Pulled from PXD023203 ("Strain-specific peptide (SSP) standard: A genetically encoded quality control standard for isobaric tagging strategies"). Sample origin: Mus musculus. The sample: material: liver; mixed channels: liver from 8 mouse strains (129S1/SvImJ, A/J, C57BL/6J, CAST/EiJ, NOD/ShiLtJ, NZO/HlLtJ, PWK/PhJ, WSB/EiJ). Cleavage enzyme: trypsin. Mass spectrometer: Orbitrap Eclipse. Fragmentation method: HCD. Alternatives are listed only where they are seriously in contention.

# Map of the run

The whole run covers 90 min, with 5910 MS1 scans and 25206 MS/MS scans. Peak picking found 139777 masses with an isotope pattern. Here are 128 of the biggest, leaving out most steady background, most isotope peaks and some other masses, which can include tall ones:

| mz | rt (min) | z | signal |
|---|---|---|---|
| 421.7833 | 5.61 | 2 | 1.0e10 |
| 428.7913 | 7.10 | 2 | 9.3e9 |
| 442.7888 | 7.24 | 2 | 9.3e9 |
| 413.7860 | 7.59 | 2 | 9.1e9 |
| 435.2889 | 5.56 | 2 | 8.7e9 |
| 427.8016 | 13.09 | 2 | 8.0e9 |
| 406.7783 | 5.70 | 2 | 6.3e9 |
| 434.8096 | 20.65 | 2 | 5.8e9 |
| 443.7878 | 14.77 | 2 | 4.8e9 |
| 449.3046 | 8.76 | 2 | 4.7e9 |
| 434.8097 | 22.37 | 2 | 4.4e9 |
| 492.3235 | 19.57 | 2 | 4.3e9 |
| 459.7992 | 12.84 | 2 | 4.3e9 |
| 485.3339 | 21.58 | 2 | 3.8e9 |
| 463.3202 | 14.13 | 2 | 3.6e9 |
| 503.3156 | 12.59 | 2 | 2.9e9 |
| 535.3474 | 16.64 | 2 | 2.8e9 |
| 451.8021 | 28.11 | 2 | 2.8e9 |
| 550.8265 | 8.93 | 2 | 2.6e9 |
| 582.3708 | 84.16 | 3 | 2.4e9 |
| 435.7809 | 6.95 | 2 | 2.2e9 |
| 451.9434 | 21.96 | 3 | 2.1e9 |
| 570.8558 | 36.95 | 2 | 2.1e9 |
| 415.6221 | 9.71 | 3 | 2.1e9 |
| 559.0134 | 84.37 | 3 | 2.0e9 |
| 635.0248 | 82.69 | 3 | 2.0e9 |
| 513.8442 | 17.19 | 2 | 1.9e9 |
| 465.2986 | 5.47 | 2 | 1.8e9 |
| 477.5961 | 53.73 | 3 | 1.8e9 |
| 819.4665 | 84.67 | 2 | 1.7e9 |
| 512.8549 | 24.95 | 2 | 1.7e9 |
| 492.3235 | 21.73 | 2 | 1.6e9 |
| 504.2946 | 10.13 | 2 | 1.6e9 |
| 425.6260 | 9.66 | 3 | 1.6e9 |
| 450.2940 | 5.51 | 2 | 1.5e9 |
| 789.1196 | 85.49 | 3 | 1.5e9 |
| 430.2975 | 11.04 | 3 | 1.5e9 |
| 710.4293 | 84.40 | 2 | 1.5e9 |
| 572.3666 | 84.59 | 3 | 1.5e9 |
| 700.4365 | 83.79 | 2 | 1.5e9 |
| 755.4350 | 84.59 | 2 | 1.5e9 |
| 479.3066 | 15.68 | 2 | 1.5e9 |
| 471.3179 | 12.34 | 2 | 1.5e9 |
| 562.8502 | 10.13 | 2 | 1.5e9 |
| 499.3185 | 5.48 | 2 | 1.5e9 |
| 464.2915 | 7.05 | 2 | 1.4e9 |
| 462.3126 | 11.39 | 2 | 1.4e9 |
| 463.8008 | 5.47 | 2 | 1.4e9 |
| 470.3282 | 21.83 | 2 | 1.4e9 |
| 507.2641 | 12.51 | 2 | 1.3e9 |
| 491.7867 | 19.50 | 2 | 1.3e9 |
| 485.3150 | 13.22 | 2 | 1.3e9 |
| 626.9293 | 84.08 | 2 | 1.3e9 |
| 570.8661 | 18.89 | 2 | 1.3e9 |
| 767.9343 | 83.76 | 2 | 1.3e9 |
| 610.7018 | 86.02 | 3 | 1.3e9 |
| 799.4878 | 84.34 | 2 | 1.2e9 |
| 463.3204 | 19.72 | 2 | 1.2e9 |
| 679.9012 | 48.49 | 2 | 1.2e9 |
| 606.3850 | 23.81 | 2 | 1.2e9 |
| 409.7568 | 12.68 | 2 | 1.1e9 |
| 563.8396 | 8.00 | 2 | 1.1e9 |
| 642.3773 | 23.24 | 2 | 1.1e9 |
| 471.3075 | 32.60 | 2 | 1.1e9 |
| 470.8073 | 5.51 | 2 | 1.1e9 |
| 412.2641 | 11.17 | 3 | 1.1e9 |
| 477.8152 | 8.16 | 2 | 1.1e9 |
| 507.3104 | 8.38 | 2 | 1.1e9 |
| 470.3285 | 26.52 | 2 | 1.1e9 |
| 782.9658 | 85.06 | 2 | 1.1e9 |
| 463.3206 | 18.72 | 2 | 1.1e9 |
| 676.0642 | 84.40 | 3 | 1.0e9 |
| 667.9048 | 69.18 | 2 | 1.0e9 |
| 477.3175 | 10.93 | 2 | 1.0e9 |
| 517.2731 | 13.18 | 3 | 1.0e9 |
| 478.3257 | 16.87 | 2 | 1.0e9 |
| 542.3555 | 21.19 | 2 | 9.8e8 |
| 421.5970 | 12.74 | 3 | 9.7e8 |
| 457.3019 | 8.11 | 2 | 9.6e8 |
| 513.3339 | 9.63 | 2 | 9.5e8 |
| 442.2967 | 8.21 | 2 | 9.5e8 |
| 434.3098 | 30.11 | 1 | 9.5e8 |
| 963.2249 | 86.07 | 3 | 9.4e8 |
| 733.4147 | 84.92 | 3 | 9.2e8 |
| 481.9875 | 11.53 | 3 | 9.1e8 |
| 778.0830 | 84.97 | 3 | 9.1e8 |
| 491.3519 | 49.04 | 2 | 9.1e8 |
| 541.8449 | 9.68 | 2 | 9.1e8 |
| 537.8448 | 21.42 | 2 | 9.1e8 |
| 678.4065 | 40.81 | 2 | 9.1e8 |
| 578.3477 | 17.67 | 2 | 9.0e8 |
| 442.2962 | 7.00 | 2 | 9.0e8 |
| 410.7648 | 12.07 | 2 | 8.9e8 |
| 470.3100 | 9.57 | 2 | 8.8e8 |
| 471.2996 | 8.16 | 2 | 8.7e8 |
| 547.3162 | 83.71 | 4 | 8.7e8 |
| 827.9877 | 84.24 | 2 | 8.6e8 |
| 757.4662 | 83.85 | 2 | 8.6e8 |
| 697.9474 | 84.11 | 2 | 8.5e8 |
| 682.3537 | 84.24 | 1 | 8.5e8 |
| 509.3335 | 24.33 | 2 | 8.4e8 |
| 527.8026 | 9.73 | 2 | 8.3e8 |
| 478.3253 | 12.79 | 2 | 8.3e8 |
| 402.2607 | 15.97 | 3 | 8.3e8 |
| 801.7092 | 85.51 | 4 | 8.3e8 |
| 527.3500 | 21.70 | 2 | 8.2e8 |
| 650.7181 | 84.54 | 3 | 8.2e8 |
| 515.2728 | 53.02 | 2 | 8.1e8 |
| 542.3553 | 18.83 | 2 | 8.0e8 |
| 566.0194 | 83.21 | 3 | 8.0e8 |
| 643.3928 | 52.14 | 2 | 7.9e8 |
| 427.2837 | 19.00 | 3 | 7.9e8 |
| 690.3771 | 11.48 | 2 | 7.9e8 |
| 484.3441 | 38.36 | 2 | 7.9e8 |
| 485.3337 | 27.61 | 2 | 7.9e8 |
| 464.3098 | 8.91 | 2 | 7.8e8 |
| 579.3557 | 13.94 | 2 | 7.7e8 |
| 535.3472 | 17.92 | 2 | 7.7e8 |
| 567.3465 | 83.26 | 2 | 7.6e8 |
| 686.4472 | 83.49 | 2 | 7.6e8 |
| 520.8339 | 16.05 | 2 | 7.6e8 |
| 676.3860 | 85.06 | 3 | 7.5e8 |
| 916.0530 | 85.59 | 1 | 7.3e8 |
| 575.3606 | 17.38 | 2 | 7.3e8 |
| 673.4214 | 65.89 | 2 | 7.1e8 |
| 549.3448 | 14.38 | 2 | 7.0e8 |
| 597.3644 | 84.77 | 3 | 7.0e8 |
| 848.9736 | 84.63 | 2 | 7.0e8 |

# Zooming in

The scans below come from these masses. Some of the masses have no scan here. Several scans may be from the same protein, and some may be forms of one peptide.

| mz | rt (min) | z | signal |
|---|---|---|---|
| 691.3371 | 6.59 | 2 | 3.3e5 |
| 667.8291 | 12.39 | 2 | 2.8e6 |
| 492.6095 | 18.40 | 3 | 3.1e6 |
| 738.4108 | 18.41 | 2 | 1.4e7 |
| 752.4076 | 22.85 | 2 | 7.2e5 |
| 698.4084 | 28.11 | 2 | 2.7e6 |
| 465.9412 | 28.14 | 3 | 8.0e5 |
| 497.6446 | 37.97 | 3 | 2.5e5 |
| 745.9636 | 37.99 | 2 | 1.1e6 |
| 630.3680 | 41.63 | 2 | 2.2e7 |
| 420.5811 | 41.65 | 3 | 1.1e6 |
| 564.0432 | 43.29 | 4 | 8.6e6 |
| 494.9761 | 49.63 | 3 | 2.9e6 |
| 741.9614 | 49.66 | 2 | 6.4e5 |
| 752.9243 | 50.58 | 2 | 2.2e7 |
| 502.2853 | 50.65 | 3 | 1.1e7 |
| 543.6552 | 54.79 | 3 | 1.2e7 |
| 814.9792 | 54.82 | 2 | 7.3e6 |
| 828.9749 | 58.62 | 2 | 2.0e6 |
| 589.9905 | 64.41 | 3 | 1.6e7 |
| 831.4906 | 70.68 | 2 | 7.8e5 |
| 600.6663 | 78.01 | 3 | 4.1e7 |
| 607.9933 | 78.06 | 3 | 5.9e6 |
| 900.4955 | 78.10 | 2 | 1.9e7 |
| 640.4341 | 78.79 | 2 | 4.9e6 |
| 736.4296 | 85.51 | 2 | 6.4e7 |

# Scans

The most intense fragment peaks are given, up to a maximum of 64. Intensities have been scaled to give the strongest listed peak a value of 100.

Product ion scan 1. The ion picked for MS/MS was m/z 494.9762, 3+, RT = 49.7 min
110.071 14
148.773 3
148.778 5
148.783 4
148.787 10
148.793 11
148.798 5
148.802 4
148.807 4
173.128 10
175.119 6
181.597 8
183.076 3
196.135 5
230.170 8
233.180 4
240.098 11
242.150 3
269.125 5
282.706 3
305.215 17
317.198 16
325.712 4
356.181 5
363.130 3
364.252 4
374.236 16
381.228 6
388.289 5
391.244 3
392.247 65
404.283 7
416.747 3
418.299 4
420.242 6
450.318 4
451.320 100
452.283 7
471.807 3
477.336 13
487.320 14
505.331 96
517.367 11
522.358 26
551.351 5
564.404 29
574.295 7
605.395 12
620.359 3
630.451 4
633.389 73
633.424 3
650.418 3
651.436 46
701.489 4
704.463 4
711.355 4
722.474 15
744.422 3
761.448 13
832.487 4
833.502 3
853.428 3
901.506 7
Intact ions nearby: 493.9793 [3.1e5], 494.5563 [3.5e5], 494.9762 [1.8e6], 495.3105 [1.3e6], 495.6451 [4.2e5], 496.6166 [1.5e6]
Hits:
* [TMTpro]-SLQQASLK[TMTpro] [high]
Source protein: Stress-70 protein, mitochondrial (Hspa9, P38647)
Marked peaks: 242.150 int. LQ; 282.706 y2^2; 305.215 intact tag; 364.252 a1; 392.247 b1; 451.320 y1; 477.336 a2; 487.320 b2-H2O; 505.331 b2; 564.404 y2; 605.395 a3; 633.389 b3; 633.424 y3-H2O; 651.436 y3; 704.463 y4-H2O; 722.474 y4; 744.422 b4-NH3; 761.448 b4; 832.487 b5; 833.502 y5-NH3; 901.506 b6-H2O

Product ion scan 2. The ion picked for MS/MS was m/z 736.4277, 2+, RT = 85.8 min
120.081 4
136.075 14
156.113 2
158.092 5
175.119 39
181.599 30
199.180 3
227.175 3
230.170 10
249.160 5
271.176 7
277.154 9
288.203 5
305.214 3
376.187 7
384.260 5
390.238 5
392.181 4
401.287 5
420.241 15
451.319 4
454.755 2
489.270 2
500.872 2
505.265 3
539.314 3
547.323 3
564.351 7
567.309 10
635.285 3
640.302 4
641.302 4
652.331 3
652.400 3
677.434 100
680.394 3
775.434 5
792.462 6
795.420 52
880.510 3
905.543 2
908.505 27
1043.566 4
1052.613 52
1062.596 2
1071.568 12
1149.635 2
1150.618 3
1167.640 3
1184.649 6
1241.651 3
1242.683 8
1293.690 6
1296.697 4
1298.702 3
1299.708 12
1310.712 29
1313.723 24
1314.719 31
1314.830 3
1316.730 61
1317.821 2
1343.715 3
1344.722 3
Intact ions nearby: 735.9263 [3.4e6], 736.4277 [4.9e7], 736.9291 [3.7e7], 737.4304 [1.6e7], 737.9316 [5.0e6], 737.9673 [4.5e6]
Hits:
* [TMTpro]-DFIDIYLLR [high]
Source protein: Cytochrome P450 2B10 (Cyp2b10, P12791)
Marked peaks: 120.081 F immonium; 136.075 Y immonium; 158.092 y1-NH3; 175.119 y1; 199.180 int. LL-CO; 227.175 int. LL; 249.160 int. IY-CO; 271.176 y2-NH3; 277.154 int. IY; 288.203 y2; 305.214 intact tag; 376.187 int. FID; 384.260 y3-NH3; 390.238 int. IYL; 392.181 int. DIY; 401.287 y3; 420.241 b1; 489.270 int. FIDI; 505.265 int. IDIY; 539.314 a2; 547.323 y4-NH3; 564.351 y4; 567.309 b2; 652.400 a3; 677.434 y5; 680.394 b3; 775.434 y6-NH3; 792.462 y6; 795.420 b4; 880.510 a5; 905.543 y7; 908.505 b5; 1043.566 a6; 1052.613 y8; 1071.568 b6; 1184.649 b7

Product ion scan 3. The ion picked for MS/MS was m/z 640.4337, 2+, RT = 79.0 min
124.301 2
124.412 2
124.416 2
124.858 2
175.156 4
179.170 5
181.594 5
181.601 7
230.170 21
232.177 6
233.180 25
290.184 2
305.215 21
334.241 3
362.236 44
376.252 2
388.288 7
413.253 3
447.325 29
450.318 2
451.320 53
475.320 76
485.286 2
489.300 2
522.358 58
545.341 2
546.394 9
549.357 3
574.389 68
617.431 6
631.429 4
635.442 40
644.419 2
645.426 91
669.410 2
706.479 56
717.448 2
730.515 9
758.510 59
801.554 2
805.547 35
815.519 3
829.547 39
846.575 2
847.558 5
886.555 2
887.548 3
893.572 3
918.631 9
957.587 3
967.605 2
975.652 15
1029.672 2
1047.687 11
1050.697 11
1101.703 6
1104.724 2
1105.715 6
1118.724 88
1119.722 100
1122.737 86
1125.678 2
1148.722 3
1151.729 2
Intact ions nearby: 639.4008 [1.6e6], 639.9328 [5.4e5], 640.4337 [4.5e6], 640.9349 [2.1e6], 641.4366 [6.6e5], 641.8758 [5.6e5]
Hits:
* [TMTpro]-GIVALAK[TMTpro] [fairly high]
Source protein: Aldo-keto reductase family 1 member C18 (Akr1c18, Q8K023)
Marked peaks: 305.215 intact tag; 334.241 a1; 362.236 b1; 447.325 a2; 451.320 y1; 475.320 b2; 522.358 y2; 546.394 a3; 574.389 b3; 617.431 y3-H2O; 631.429 prec-H2O^2; 635.442 y3; 645.426 b4; 706.479 y4; 730.515 a5; 758.510 b5; 801.554 a6; 805.547 y5; 829.547 b6; 918.631 y6

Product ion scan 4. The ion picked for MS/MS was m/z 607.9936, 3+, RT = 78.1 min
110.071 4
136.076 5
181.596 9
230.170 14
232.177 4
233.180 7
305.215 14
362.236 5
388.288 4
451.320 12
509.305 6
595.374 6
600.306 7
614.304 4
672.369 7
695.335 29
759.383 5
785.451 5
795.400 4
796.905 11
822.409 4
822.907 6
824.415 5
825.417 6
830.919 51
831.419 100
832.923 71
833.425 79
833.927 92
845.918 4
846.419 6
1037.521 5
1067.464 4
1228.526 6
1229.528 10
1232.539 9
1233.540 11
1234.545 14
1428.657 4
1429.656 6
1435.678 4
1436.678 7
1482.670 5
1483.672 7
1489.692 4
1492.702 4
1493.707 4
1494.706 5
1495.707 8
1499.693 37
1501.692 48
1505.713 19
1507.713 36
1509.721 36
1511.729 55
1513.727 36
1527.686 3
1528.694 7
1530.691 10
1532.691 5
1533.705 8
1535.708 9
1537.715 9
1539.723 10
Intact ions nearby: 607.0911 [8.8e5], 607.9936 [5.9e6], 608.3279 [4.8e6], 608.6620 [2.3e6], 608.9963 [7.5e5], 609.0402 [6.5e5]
Hits:
* [TMTpro]-GFYIYQEGSK[TMTpro] plus a sodium ion in place of a proton (+21.982 Da), site not determined [low]
Source protein: Trifunctional enzyme subunit alpha, mitochondrial (Hadha, Q8BMS1), if the peptide is right
Marked peaks: 136.076 Y immonium; 305.215 intact tag; 362.236 b1; 451.320 y1; 509.305 b2; 595.374 y3; 672.369 b3; 785.451 b4; 1037.521 y6

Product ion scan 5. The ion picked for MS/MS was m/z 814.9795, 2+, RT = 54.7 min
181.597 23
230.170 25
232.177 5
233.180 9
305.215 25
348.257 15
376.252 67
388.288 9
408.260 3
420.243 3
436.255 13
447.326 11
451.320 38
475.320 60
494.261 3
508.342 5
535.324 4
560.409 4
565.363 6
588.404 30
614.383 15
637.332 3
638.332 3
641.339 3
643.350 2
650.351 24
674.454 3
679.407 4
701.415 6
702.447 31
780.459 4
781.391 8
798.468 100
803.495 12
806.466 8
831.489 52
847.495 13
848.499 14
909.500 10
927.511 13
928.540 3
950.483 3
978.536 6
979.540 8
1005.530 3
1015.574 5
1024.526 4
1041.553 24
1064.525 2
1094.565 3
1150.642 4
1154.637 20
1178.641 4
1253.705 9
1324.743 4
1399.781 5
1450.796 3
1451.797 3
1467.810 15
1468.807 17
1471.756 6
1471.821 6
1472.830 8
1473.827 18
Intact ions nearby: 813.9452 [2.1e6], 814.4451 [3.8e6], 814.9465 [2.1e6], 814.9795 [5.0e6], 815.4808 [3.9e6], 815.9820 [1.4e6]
Hits:
* [TMTpro]-AVINEPSYK[TMTpro] [high]
Source protein: UDP-glucuronosyltransferase 2A3 (Ugt2a3, Q8BWQ1)
Marked peaks: 305.215 intact tag; 348.257 a1; 376.252 b1; 447.326 a2; 451.320 y1; 475.320 b2; 560.409 a3; 588.404 b3; 614.383 y2; 674.454 a4; 701.415 y3; 702.447 b4; 780.459 y4-H2O; 798.468 y4; 803.495 a5; 806.466 prec-NH3^2; 831.489 b5; 909.500 y5-H2O; 927.511 y5; 928.540 b6; 1015.574 b7; 1024.526 y6-NH3; 1041.553 y6; 1150.642 a8; 1154.637 y7; 1178.641 b8; 1253.705 y8
Apparently also in the isolation window: [TMTpro]-MVDMPANNK[TMTpro] (2+, m/z 814.44): 535.324 b2; 565.363 y2; 650.351 b3; 679.407 y3; 781.391 b4; 847.495 y5; 978.536 y6

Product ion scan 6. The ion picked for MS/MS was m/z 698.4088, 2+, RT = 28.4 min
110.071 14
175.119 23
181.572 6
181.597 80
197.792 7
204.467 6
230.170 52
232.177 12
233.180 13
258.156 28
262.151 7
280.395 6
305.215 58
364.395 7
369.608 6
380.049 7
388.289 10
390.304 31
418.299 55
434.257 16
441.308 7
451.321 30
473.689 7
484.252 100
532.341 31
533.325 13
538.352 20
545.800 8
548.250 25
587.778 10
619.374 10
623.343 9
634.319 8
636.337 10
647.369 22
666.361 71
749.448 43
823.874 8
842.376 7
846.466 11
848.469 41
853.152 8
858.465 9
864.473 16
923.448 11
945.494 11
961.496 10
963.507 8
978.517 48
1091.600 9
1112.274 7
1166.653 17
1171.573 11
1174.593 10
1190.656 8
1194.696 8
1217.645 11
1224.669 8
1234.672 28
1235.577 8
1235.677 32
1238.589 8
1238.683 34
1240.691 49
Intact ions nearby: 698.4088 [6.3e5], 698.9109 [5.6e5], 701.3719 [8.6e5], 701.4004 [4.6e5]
Hits:
* [TMTpro]-INS[Formyl]PNSK[TMTpro] [fairly high]
Source protein: Trifunctional enzyme subunit alpha, mitochondrial (Hadha, Q8BMS1)
Marked peaks: 305.215 intact tag; 390.304 a1; 418.299 b1; 451.321 y1; 532.341 b2; 538.352 y2; 619.374 a3; 647.369 b3; 749.448 y4; 846.466 y5-H2O; 858.465 b5; 864.473 y5; 945.494 b6; 961.496 y6-NH3; 978.517 y6

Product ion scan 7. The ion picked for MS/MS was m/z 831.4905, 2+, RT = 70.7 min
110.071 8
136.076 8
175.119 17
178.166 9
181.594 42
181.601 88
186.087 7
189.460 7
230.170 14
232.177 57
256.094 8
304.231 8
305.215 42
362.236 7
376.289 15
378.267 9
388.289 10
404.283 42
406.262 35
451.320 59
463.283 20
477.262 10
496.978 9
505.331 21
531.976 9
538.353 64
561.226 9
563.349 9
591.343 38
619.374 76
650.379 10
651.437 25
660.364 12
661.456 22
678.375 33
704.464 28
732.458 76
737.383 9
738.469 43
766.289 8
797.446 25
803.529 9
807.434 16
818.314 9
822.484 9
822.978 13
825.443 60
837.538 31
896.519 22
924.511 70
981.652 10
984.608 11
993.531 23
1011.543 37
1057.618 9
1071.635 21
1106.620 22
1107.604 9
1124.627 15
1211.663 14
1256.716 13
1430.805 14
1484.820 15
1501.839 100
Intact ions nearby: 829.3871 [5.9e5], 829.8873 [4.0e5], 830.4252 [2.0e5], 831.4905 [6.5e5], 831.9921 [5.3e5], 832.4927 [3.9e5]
Hits:
* [TMTpro]-AFSQSSVLSK[TMTpro] [low]
* [TMTpro]-AFSQSVSLSK[TMTpro] [very low]
The peaks leave doubt about the order of one residue pair.
Source protein: Zinc finger protein 250 (Znf250, Q7TNU6), if the peptide is right
Marked peaks for the leading candidate: 305.215 intact tag; 451.320 y1; 538.353 y2; 651.437 y3; 797.446 a5; 807.434 b5-H2O; 822.484 prec-H2O^2; 822.978 prec-NH3^2; 825.443 b5; 837.538 y5; 993.531 b7-H2O; 1011.543 b7; 1106.620 b8-H2O; 1107.604 b8-NH3; 1124.627 b8; 1211.663 b9

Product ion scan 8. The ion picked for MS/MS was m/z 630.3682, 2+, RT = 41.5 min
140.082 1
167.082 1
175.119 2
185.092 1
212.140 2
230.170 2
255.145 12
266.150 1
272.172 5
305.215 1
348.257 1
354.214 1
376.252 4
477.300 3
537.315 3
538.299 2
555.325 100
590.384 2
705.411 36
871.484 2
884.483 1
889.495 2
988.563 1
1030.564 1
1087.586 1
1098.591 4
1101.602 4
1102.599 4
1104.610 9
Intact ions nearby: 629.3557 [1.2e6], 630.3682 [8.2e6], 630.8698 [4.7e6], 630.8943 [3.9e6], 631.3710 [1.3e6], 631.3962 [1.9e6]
Hits:
* [TMTpro]-ATLDPSVPR [high]
Source protein: Cytochrome P450 2B10 (Cyp2b10, P12791)
Marked peaks: 167.082 int. PS-H2O; 175.119 y1; 185.092 int. PS; 255.145 y2-NH3; 272.172 y2; 305.215 intact tag; 348.257 a1; 354.214 y3-NH3; 376.252 b1; 477.300 b2; 537.315 y5-H2O; 538.299 y5-NH3; 555.325 y5; 590.384 b3; 705.411 b4; 871.484 b6-H2O; 884.483 y8; 889.495 b6; 988.563 b7

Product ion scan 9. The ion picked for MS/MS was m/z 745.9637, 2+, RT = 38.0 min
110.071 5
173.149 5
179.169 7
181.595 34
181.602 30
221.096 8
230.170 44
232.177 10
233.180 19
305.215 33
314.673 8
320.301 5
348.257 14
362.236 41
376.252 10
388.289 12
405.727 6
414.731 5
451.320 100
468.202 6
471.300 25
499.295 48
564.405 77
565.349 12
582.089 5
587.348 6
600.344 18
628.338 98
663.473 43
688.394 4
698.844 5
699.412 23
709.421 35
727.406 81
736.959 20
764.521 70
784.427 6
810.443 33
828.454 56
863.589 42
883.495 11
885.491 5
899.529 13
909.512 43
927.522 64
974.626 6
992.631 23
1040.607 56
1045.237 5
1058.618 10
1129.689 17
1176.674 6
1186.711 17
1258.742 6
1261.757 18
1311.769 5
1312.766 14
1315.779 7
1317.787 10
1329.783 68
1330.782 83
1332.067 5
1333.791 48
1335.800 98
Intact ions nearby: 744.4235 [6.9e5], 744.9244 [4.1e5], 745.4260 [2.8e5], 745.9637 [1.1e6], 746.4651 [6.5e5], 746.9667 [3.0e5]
Hits:
* [TMTpro]-GHEVTVLK[TMTpro] [high]
Source protein: UDP-glucuronosyltransferase 2A3 (Ugt2a3, Q8BWQ1)
Marked peaks: 110.071 H immonium; 305.215 intact tag; 362.236 b1; 405.727 b5-H2O^2; 414.731 b5^2; 451.320 y1; 471.300 a2; 499.295 b2; 564.405 y2; 565.349 y7^2; 600.344 a3; 628.338 b3; 663.473 y3; 699.412 a4; 727.406 b4; 736.959 prec-H2O^2; 764.521 y4; 810.443 b5-H2O; 828.454 b5; 863.589 y5; 899.529 a6; 909.512 b6-H2O; 927.522 b6; 974.626 y6-H2O; 992.631 y6; 1040.607 b7; 1129.689 y7

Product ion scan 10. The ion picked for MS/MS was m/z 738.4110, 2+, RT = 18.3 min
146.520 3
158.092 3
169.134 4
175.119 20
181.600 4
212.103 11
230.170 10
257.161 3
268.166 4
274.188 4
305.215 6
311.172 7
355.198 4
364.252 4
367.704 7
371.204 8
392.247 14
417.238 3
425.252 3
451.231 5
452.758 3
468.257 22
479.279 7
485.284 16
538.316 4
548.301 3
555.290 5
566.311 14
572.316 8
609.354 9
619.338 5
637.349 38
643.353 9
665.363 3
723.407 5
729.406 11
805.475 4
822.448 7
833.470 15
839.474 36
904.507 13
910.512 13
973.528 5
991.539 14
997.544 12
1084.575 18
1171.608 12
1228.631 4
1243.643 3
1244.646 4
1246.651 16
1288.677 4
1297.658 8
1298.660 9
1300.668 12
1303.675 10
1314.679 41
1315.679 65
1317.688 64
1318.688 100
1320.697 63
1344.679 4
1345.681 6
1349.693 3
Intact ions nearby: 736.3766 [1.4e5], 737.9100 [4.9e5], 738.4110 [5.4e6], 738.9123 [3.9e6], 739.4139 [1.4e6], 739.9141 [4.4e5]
Hits:
* [TMTpro]-SSSAPVASPNVR [high]
Source protein: Pyruvate carboxylase, mitochondrial (Pc, Q05920)
Marked peaks: 158.092 y1-NH3; 175.119 y1; 257.161 y2-NH3; 268.166 int. APV; 274.188 y2; 305.215 intact tag; 311.172 int. PNV; 355.198 int. SAPV; 364.252 a1; 371.204 y3-NH3; 392.247 b1; 468.257 y4-NH3; 479.279 b2; 485.284 y4; 538.316 a3; 548.301 b3-H2O; 555.290 y5-NH3; 566.311 b3; 572.316 y5; 609.354 a4; 619.338 b4-H2O; 637.349 b4; 643.353 y6; 729.406 prec-H2O^2; 805.475 a6; 822.448 y8-NH3; 833.470 b6; 839.474 y8; 904.507 b7; 910.512 y9; 973.528 b8-H2O; 991.539 b8; 997.544 y10; 1084.575 y11

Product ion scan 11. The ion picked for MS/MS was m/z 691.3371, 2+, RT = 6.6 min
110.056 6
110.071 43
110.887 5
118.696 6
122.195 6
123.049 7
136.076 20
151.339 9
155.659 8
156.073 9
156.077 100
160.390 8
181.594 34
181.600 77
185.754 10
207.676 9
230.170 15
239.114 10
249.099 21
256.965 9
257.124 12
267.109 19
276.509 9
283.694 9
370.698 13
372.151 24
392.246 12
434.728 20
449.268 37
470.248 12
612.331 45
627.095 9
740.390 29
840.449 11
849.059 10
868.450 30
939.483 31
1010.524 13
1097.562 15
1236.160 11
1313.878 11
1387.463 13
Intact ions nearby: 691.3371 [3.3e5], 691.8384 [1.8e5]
Hits:
* [TMTpro]-SGYQQAASEH [high]
Source protein: S-formylglutathione hydrolase (Esd, Q9R0P3)
Marked peaks: 110.071 H immonium; 136.076 Y immonium; 156.077 y1; 257.124 int. QQ; 267.109 y2-H2O; 372.151 y3; 392.246 b1; 449.268 b2; 612.331 b3; 740.390 b4; 840.449 a5; 868.450 b5; 939.483 b6; 1010.524 b7; 1097.562 b8

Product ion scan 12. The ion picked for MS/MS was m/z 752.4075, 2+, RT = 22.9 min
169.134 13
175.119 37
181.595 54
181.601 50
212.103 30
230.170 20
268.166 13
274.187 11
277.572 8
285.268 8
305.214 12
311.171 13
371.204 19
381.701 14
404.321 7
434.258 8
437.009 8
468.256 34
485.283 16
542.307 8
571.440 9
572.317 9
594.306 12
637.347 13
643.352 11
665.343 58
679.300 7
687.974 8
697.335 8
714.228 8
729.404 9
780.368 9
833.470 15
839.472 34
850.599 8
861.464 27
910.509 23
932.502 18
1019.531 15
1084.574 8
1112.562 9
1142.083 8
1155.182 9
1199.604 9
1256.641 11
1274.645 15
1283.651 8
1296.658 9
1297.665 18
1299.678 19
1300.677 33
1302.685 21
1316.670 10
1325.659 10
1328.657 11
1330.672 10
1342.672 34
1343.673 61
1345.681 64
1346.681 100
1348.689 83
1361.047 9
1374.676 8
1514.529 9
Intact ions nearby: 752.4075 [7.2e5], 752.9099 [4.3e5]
Hits:
* [TMTpro]-S[Formyl]SSAPVASPNVR [very low]
* [TMTpro]-SS[Formyl]SAPVASPNVR [very low]
* [TMTpro]-SSS[Formyl]APVASPNVR [very low]
Same sequence; the site is what is uncertain.
Source protein: Pyruvate carboxylase, mitochondrial (Pc, Q05920)
Marked peaks for the leading candidate: 175.119 y1; 268.166 int. APV; 274.187 y2; 305.214 intact tag; 311.171 int. PNV; 371.204 y3-NH3; 468.256 y4-NH3; 485.283 y4; 572.317 y5; 594.306 b3; 637.347 a4; 643.352 y6; 665.343 b4; 833.470 a6; 839.472 y8; 861.464 b6; 910.509 y9; 932.502 b7; 1019.531 b8; 1084.574 y11

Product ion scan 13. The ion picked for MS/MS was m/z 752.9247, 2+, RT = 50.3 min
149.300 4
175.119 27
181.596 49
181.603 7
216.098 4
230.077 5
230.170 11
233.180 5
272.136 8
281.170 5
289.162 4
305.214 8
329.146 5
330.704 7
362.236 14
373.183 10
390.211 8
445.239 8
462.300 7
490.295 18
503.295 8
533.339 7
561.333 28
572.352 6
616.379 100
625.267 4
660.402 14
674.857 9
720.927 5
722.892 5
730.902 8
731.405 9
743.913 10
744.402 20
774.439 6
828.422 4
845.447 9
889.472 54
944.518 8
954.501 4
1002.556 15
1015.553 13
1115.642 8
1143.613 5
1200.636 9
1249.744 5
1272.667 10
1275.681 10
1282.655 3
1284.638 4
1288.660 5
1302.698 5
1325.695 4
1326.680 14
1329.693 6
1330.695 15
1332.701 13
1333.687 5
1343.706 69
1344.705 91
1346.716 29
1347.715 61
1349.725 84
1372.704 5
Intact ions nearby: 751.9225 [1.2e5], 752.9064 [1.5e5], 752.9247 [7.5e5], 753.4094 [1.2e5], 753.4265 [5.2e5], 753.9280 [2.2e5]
Hits:
* [TMTpro]-GQAVNDLITNR [high]
Source protein: Carboxylesterase 1F (Ces1f, Q91WU0)
Marked peaks: 175.119 y1; 216.098 int. TN; 230.077 int. ND; 272.136 y2-NH3; 289.162 y2; 305.214 intact tag; 329.146 int. VND; 362.236 b1; 373.183 y3-NH3; 390.211 y3; 462.300 a2; 490.295 b2; 503.295 y4; 533.339 a3; 561.333 b3; 616.379 y5; 660.402 b4; 731.405 y6; 743.913 prec-H2O^2; 774.439 b5; 828.422 y7-NH3; 845.447 y7; 889.472 b6; 944.518 y8; 1002.556 b7; 1015.553 y9; 1115.642 b8; 1143.613 y10

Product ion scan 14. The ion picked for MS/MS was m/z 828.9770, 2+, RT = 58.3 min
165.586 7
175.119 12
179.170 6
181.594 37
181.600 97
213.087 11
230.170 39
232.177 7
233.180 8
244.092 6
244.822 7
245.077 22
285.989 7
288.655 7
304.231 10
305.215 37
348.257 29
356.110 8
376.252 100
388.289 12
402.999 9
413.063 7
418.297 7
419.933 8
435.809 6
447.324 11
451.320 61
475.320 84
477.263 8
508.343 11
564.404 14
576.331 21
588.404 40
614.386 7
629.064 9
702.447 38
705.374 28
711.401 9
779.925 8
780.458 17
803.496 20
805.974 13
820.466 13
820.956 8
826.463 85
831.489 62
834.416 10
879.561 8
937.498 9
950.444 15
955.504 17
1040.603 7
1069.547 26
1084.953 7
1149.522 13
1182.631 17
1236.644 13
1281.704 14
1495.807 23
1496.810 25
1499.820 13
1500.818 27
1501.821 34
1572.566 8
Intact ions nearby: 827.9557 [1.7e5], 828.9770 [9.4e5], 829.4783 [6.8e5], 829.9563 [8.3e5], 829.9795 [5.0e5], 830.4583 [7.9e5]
Against scan 5, the neutral mass is about 27.99 Da heavier. Shared peaks include that scan's b1, b2, b3, b4, b5, y1 and y2. Shifted by that mass: that scan's y4 to 826.463, y5 to 955.504, y6 to 1069.547, y7 to 1182.631, y8 to 1281.704.
Hits:
* [TMTpro]-AVINEPS[Formyl]YK[TMTpro] [fairly high]
Source protein: UDP-glucuronosyltransferase 2A3 (Ugt2a3, Q8BWQ1)
Marked peaks: 213.087 int. PS[Formyl]; 244.092 int. NE; 305.215 intact tag; 348.257 a1; 376.252 b1; 447.324 a2; 451.320 y1; 475.320 b2; 588.404 b3; 614.386 y2; 702.447 b4; 711.401 y3-H2O; 803.496 a5; 820.466 prec-NH3^2; 820.956 prec-NH3^2 13C; 826.463 y4; 831.489 b5; 937.498 y5-H2O; 955.504 y5; 1069.547 y6; 1182.631 y7; 1281.704 y8

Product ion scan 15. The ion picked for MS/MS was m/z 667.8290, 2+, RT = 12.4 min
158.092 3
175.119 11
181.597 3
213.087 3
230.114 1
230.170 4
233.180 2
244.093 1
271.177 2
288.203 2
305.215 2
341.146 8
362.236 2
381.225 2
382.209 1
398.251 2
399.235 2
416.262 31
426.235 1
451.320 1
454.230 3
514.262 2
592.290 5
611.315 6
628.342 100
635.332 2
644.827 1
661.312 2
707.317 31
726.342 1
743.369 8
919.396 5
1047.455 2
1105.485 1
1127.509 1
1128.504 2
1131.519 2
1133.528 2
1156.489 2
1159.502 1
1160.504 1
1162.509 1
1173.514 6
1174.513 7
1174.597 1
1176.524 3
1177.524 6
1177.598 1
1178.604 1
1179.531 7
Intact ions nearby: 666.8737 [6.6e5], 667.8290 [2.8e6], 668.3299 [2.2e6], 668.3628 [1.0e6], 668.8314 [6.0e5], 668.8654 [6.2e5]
Hits:
* [TMTpro]-GS[Formyl]DDPDQIR [fairly high]
Source protein: Carboxylesterase 1F (Ces1f, Q91WU0)
Marked peaks: 158.092 y1-NH3; 175.119 y1; 213.087 int. DP; 244.093 int. DQ; 271.177 y2-NH3; 288.203 y2; 305.215 intact tag; 341.146 int. PDQ; 362.236 b1; 398.251 y3-H2O; 399.235 y3-NH3; 416.262 y3; 454.230 int. PDQI; 514.262 y4-NH3; 592.290 b3; 611.315 y5-NH3; 628.342 y5; 707.317 b4; 726.342 y6-NH3; 743.369 y6; 919.396 b6; 1047.455 b7

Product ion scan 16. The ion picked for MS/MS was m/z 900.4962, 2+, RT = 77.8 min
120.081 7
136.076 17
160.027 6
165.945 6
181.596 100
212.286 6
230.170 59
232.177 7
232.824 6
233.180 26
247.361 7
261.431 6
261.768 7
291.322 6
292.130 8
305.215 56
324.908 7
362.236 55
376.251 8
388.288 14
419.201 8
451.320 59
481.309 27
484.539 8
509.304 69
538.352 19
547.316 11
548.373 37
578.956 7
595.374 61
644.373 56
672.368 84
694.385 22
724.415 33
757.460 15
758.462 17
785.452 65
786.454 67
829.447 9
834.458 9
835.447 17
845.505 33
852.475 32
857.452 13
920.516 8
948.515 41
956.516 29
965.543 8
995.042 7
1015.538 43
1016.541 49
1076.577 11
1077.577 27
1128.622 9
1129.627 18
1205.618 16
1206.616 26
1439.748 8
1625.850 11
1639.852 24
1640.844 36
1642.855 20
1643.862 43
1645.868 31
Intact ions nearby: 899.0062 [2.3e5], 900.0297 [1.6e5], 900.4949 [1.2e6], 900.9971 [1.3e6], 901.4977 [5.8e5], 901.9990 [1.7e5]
Hits:
* [TMTpro]-GFYIYQEGSK[TMTpro] [high]
Source protein: Trifunctional enzyme subunit alpha, mitochondrial (Hadha, Q8BMS1)
Marked peaks: 120.081 F immonium; 136.076 Y immonium; 292.130 int. YQ; 305.215 intact tag; 362.236 b1; 451.320 y1; 481.309 a2; 509.304 b2; 538.352 y2; 595.374 y3; 644.373 a3; 672.368 b3; 724.415 y4; 757.460 a4; 785.452 b4; 834.458 y5-H2O; 835.447 y5-NH3; 852.475 y5; 920.516 a5; 948.515 b5; 1015.538 y6; 1016.541 y6 13C; 1076.577 b6; 1128.622 y7; 1205.618 b7

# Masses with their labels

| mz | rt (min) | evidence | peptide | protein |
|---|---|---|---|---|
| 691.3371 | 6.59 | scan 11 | [TMTpro]-SGYQQAASEH | Esd |
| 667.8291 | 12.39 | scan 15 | [TMTpro]-GS[Formyl]DDPDQIR | Ces1f |
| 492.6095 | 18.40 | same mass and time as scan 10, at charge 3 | [TMTpro]-SSSAPVASPNVR | Pc |
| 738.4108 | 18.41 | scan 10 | [TMTpro]-SSSAPVASPNVR | Pc |
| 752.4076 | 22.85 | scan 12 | [TMTpro]-S[Formyl]SSAPVASPNVR (site uncertain) | Pc |
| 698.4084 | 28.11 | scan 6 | [TMTpro]-INS[Formyl]PNSK[TMTpro] | Hadha |
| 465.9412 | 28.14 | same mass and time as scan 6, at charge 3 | [TMTpro]-INS[Formyl]PNSK[TMTpro] | Hadha |
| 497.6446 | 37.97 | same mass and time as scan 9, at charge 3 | [TMTpro]-GHEVTVLK[TMTpro] | Ugt2a3 |
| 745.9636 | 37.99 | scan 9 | [TMTpro]-GHEVTVLK[TMTpro] | Ugt2a3 |
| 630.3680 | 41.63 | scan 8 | [TMTpro]-ATLDPSVPR | Cyp2b10 |
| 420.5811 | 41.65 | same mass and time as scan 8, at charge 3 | [TMTpro]-ATLDPSVPR | Cyp2b10 |
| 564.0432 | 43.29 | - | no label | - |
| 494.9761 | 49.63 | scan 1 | [TMTpro]-SLQQASLK[TMTpro] | Hspa9 |
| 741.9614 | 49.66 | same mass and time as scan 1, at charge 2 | [TMTpro]-SLQQASLK[TMTpro] | Hspa9 |
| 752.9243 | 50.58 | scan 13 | [TMTpro]-GQAVNDLITNR | Ces1f |
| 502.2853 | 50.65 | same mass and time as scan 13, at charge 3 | [TMTpro]-GQAVNDLITNR | Ces1f |
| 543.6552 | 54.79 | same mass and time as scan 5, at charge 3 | [TMTpro]-AVINEPSYK[TMTpro] | Ugt2a3 |
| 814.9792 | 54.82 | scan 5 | [TMTpro]-AVINEPSYK[TMTpro] | Ugt2a3 |
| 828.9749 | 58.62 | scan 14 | [TMTpro]-AVINEPS[Formyl]YK[TMTpro] | Ugt2a3 |
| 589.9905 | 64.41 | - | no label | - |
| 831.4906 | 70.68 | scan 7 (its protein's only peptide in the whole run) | [TMTpro]-AFSQSSVLSK[TMTpro] (uncertain) | Znf250, if the peptide is right (rests on one peptide) |
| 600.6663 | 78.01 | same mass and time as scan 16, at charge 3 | [TMTpro]-GFYIYQEGSK[TMTpro] | Hadha |
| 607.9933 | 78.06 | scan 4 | [TMTpro]-GFYIYQEGSK[TMTpro] and a sodium ion in place of a proton (+21.982 Da), position not fixed by the fragments (only a guess) | Hadha, if the peptide is right |
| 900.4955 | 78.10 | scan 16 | [TMTpro]-GFYIYQEGSK[TMTpro] | Hadha |
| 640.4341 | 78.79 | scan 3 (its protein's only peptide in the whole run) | [TMTpro]-GIVALAK[TMTpro] | Akr1c18 (rests on one peptide) |
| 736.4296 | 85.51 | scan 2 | [TMTpro]-DFIDIYLLR | Cyp2b10 |

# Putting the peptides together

- Scans 2 and 8: 2 peptides of Cytochrome P450 2B10 (Cyp2b10, P12791). These scans cover residues 254-271 of its 500 residues.
- Scans 5, 9 and 14: 2 peptides of UDP-glucuronosyltransferase 2A3 (Ugt2a3, Q8BWQ1). These scans cover residues 50-57 and 431-439 of its 534 residues.
- Scans 6 and 16: 2 peptides of Trifunctional enzyme subunit alpha, mitochondrial (Hadha, Q8BMS1). These scans cover residues 54-60 and 635-644 of its 763 residues. Scan 4 may belong here too.
- Scans 13 and 15: 2 peptides of Carboxylesterase 1F (Ces1f, Q91WU0). These scans cover residues 94-104 and 404-412 of its 561 residues.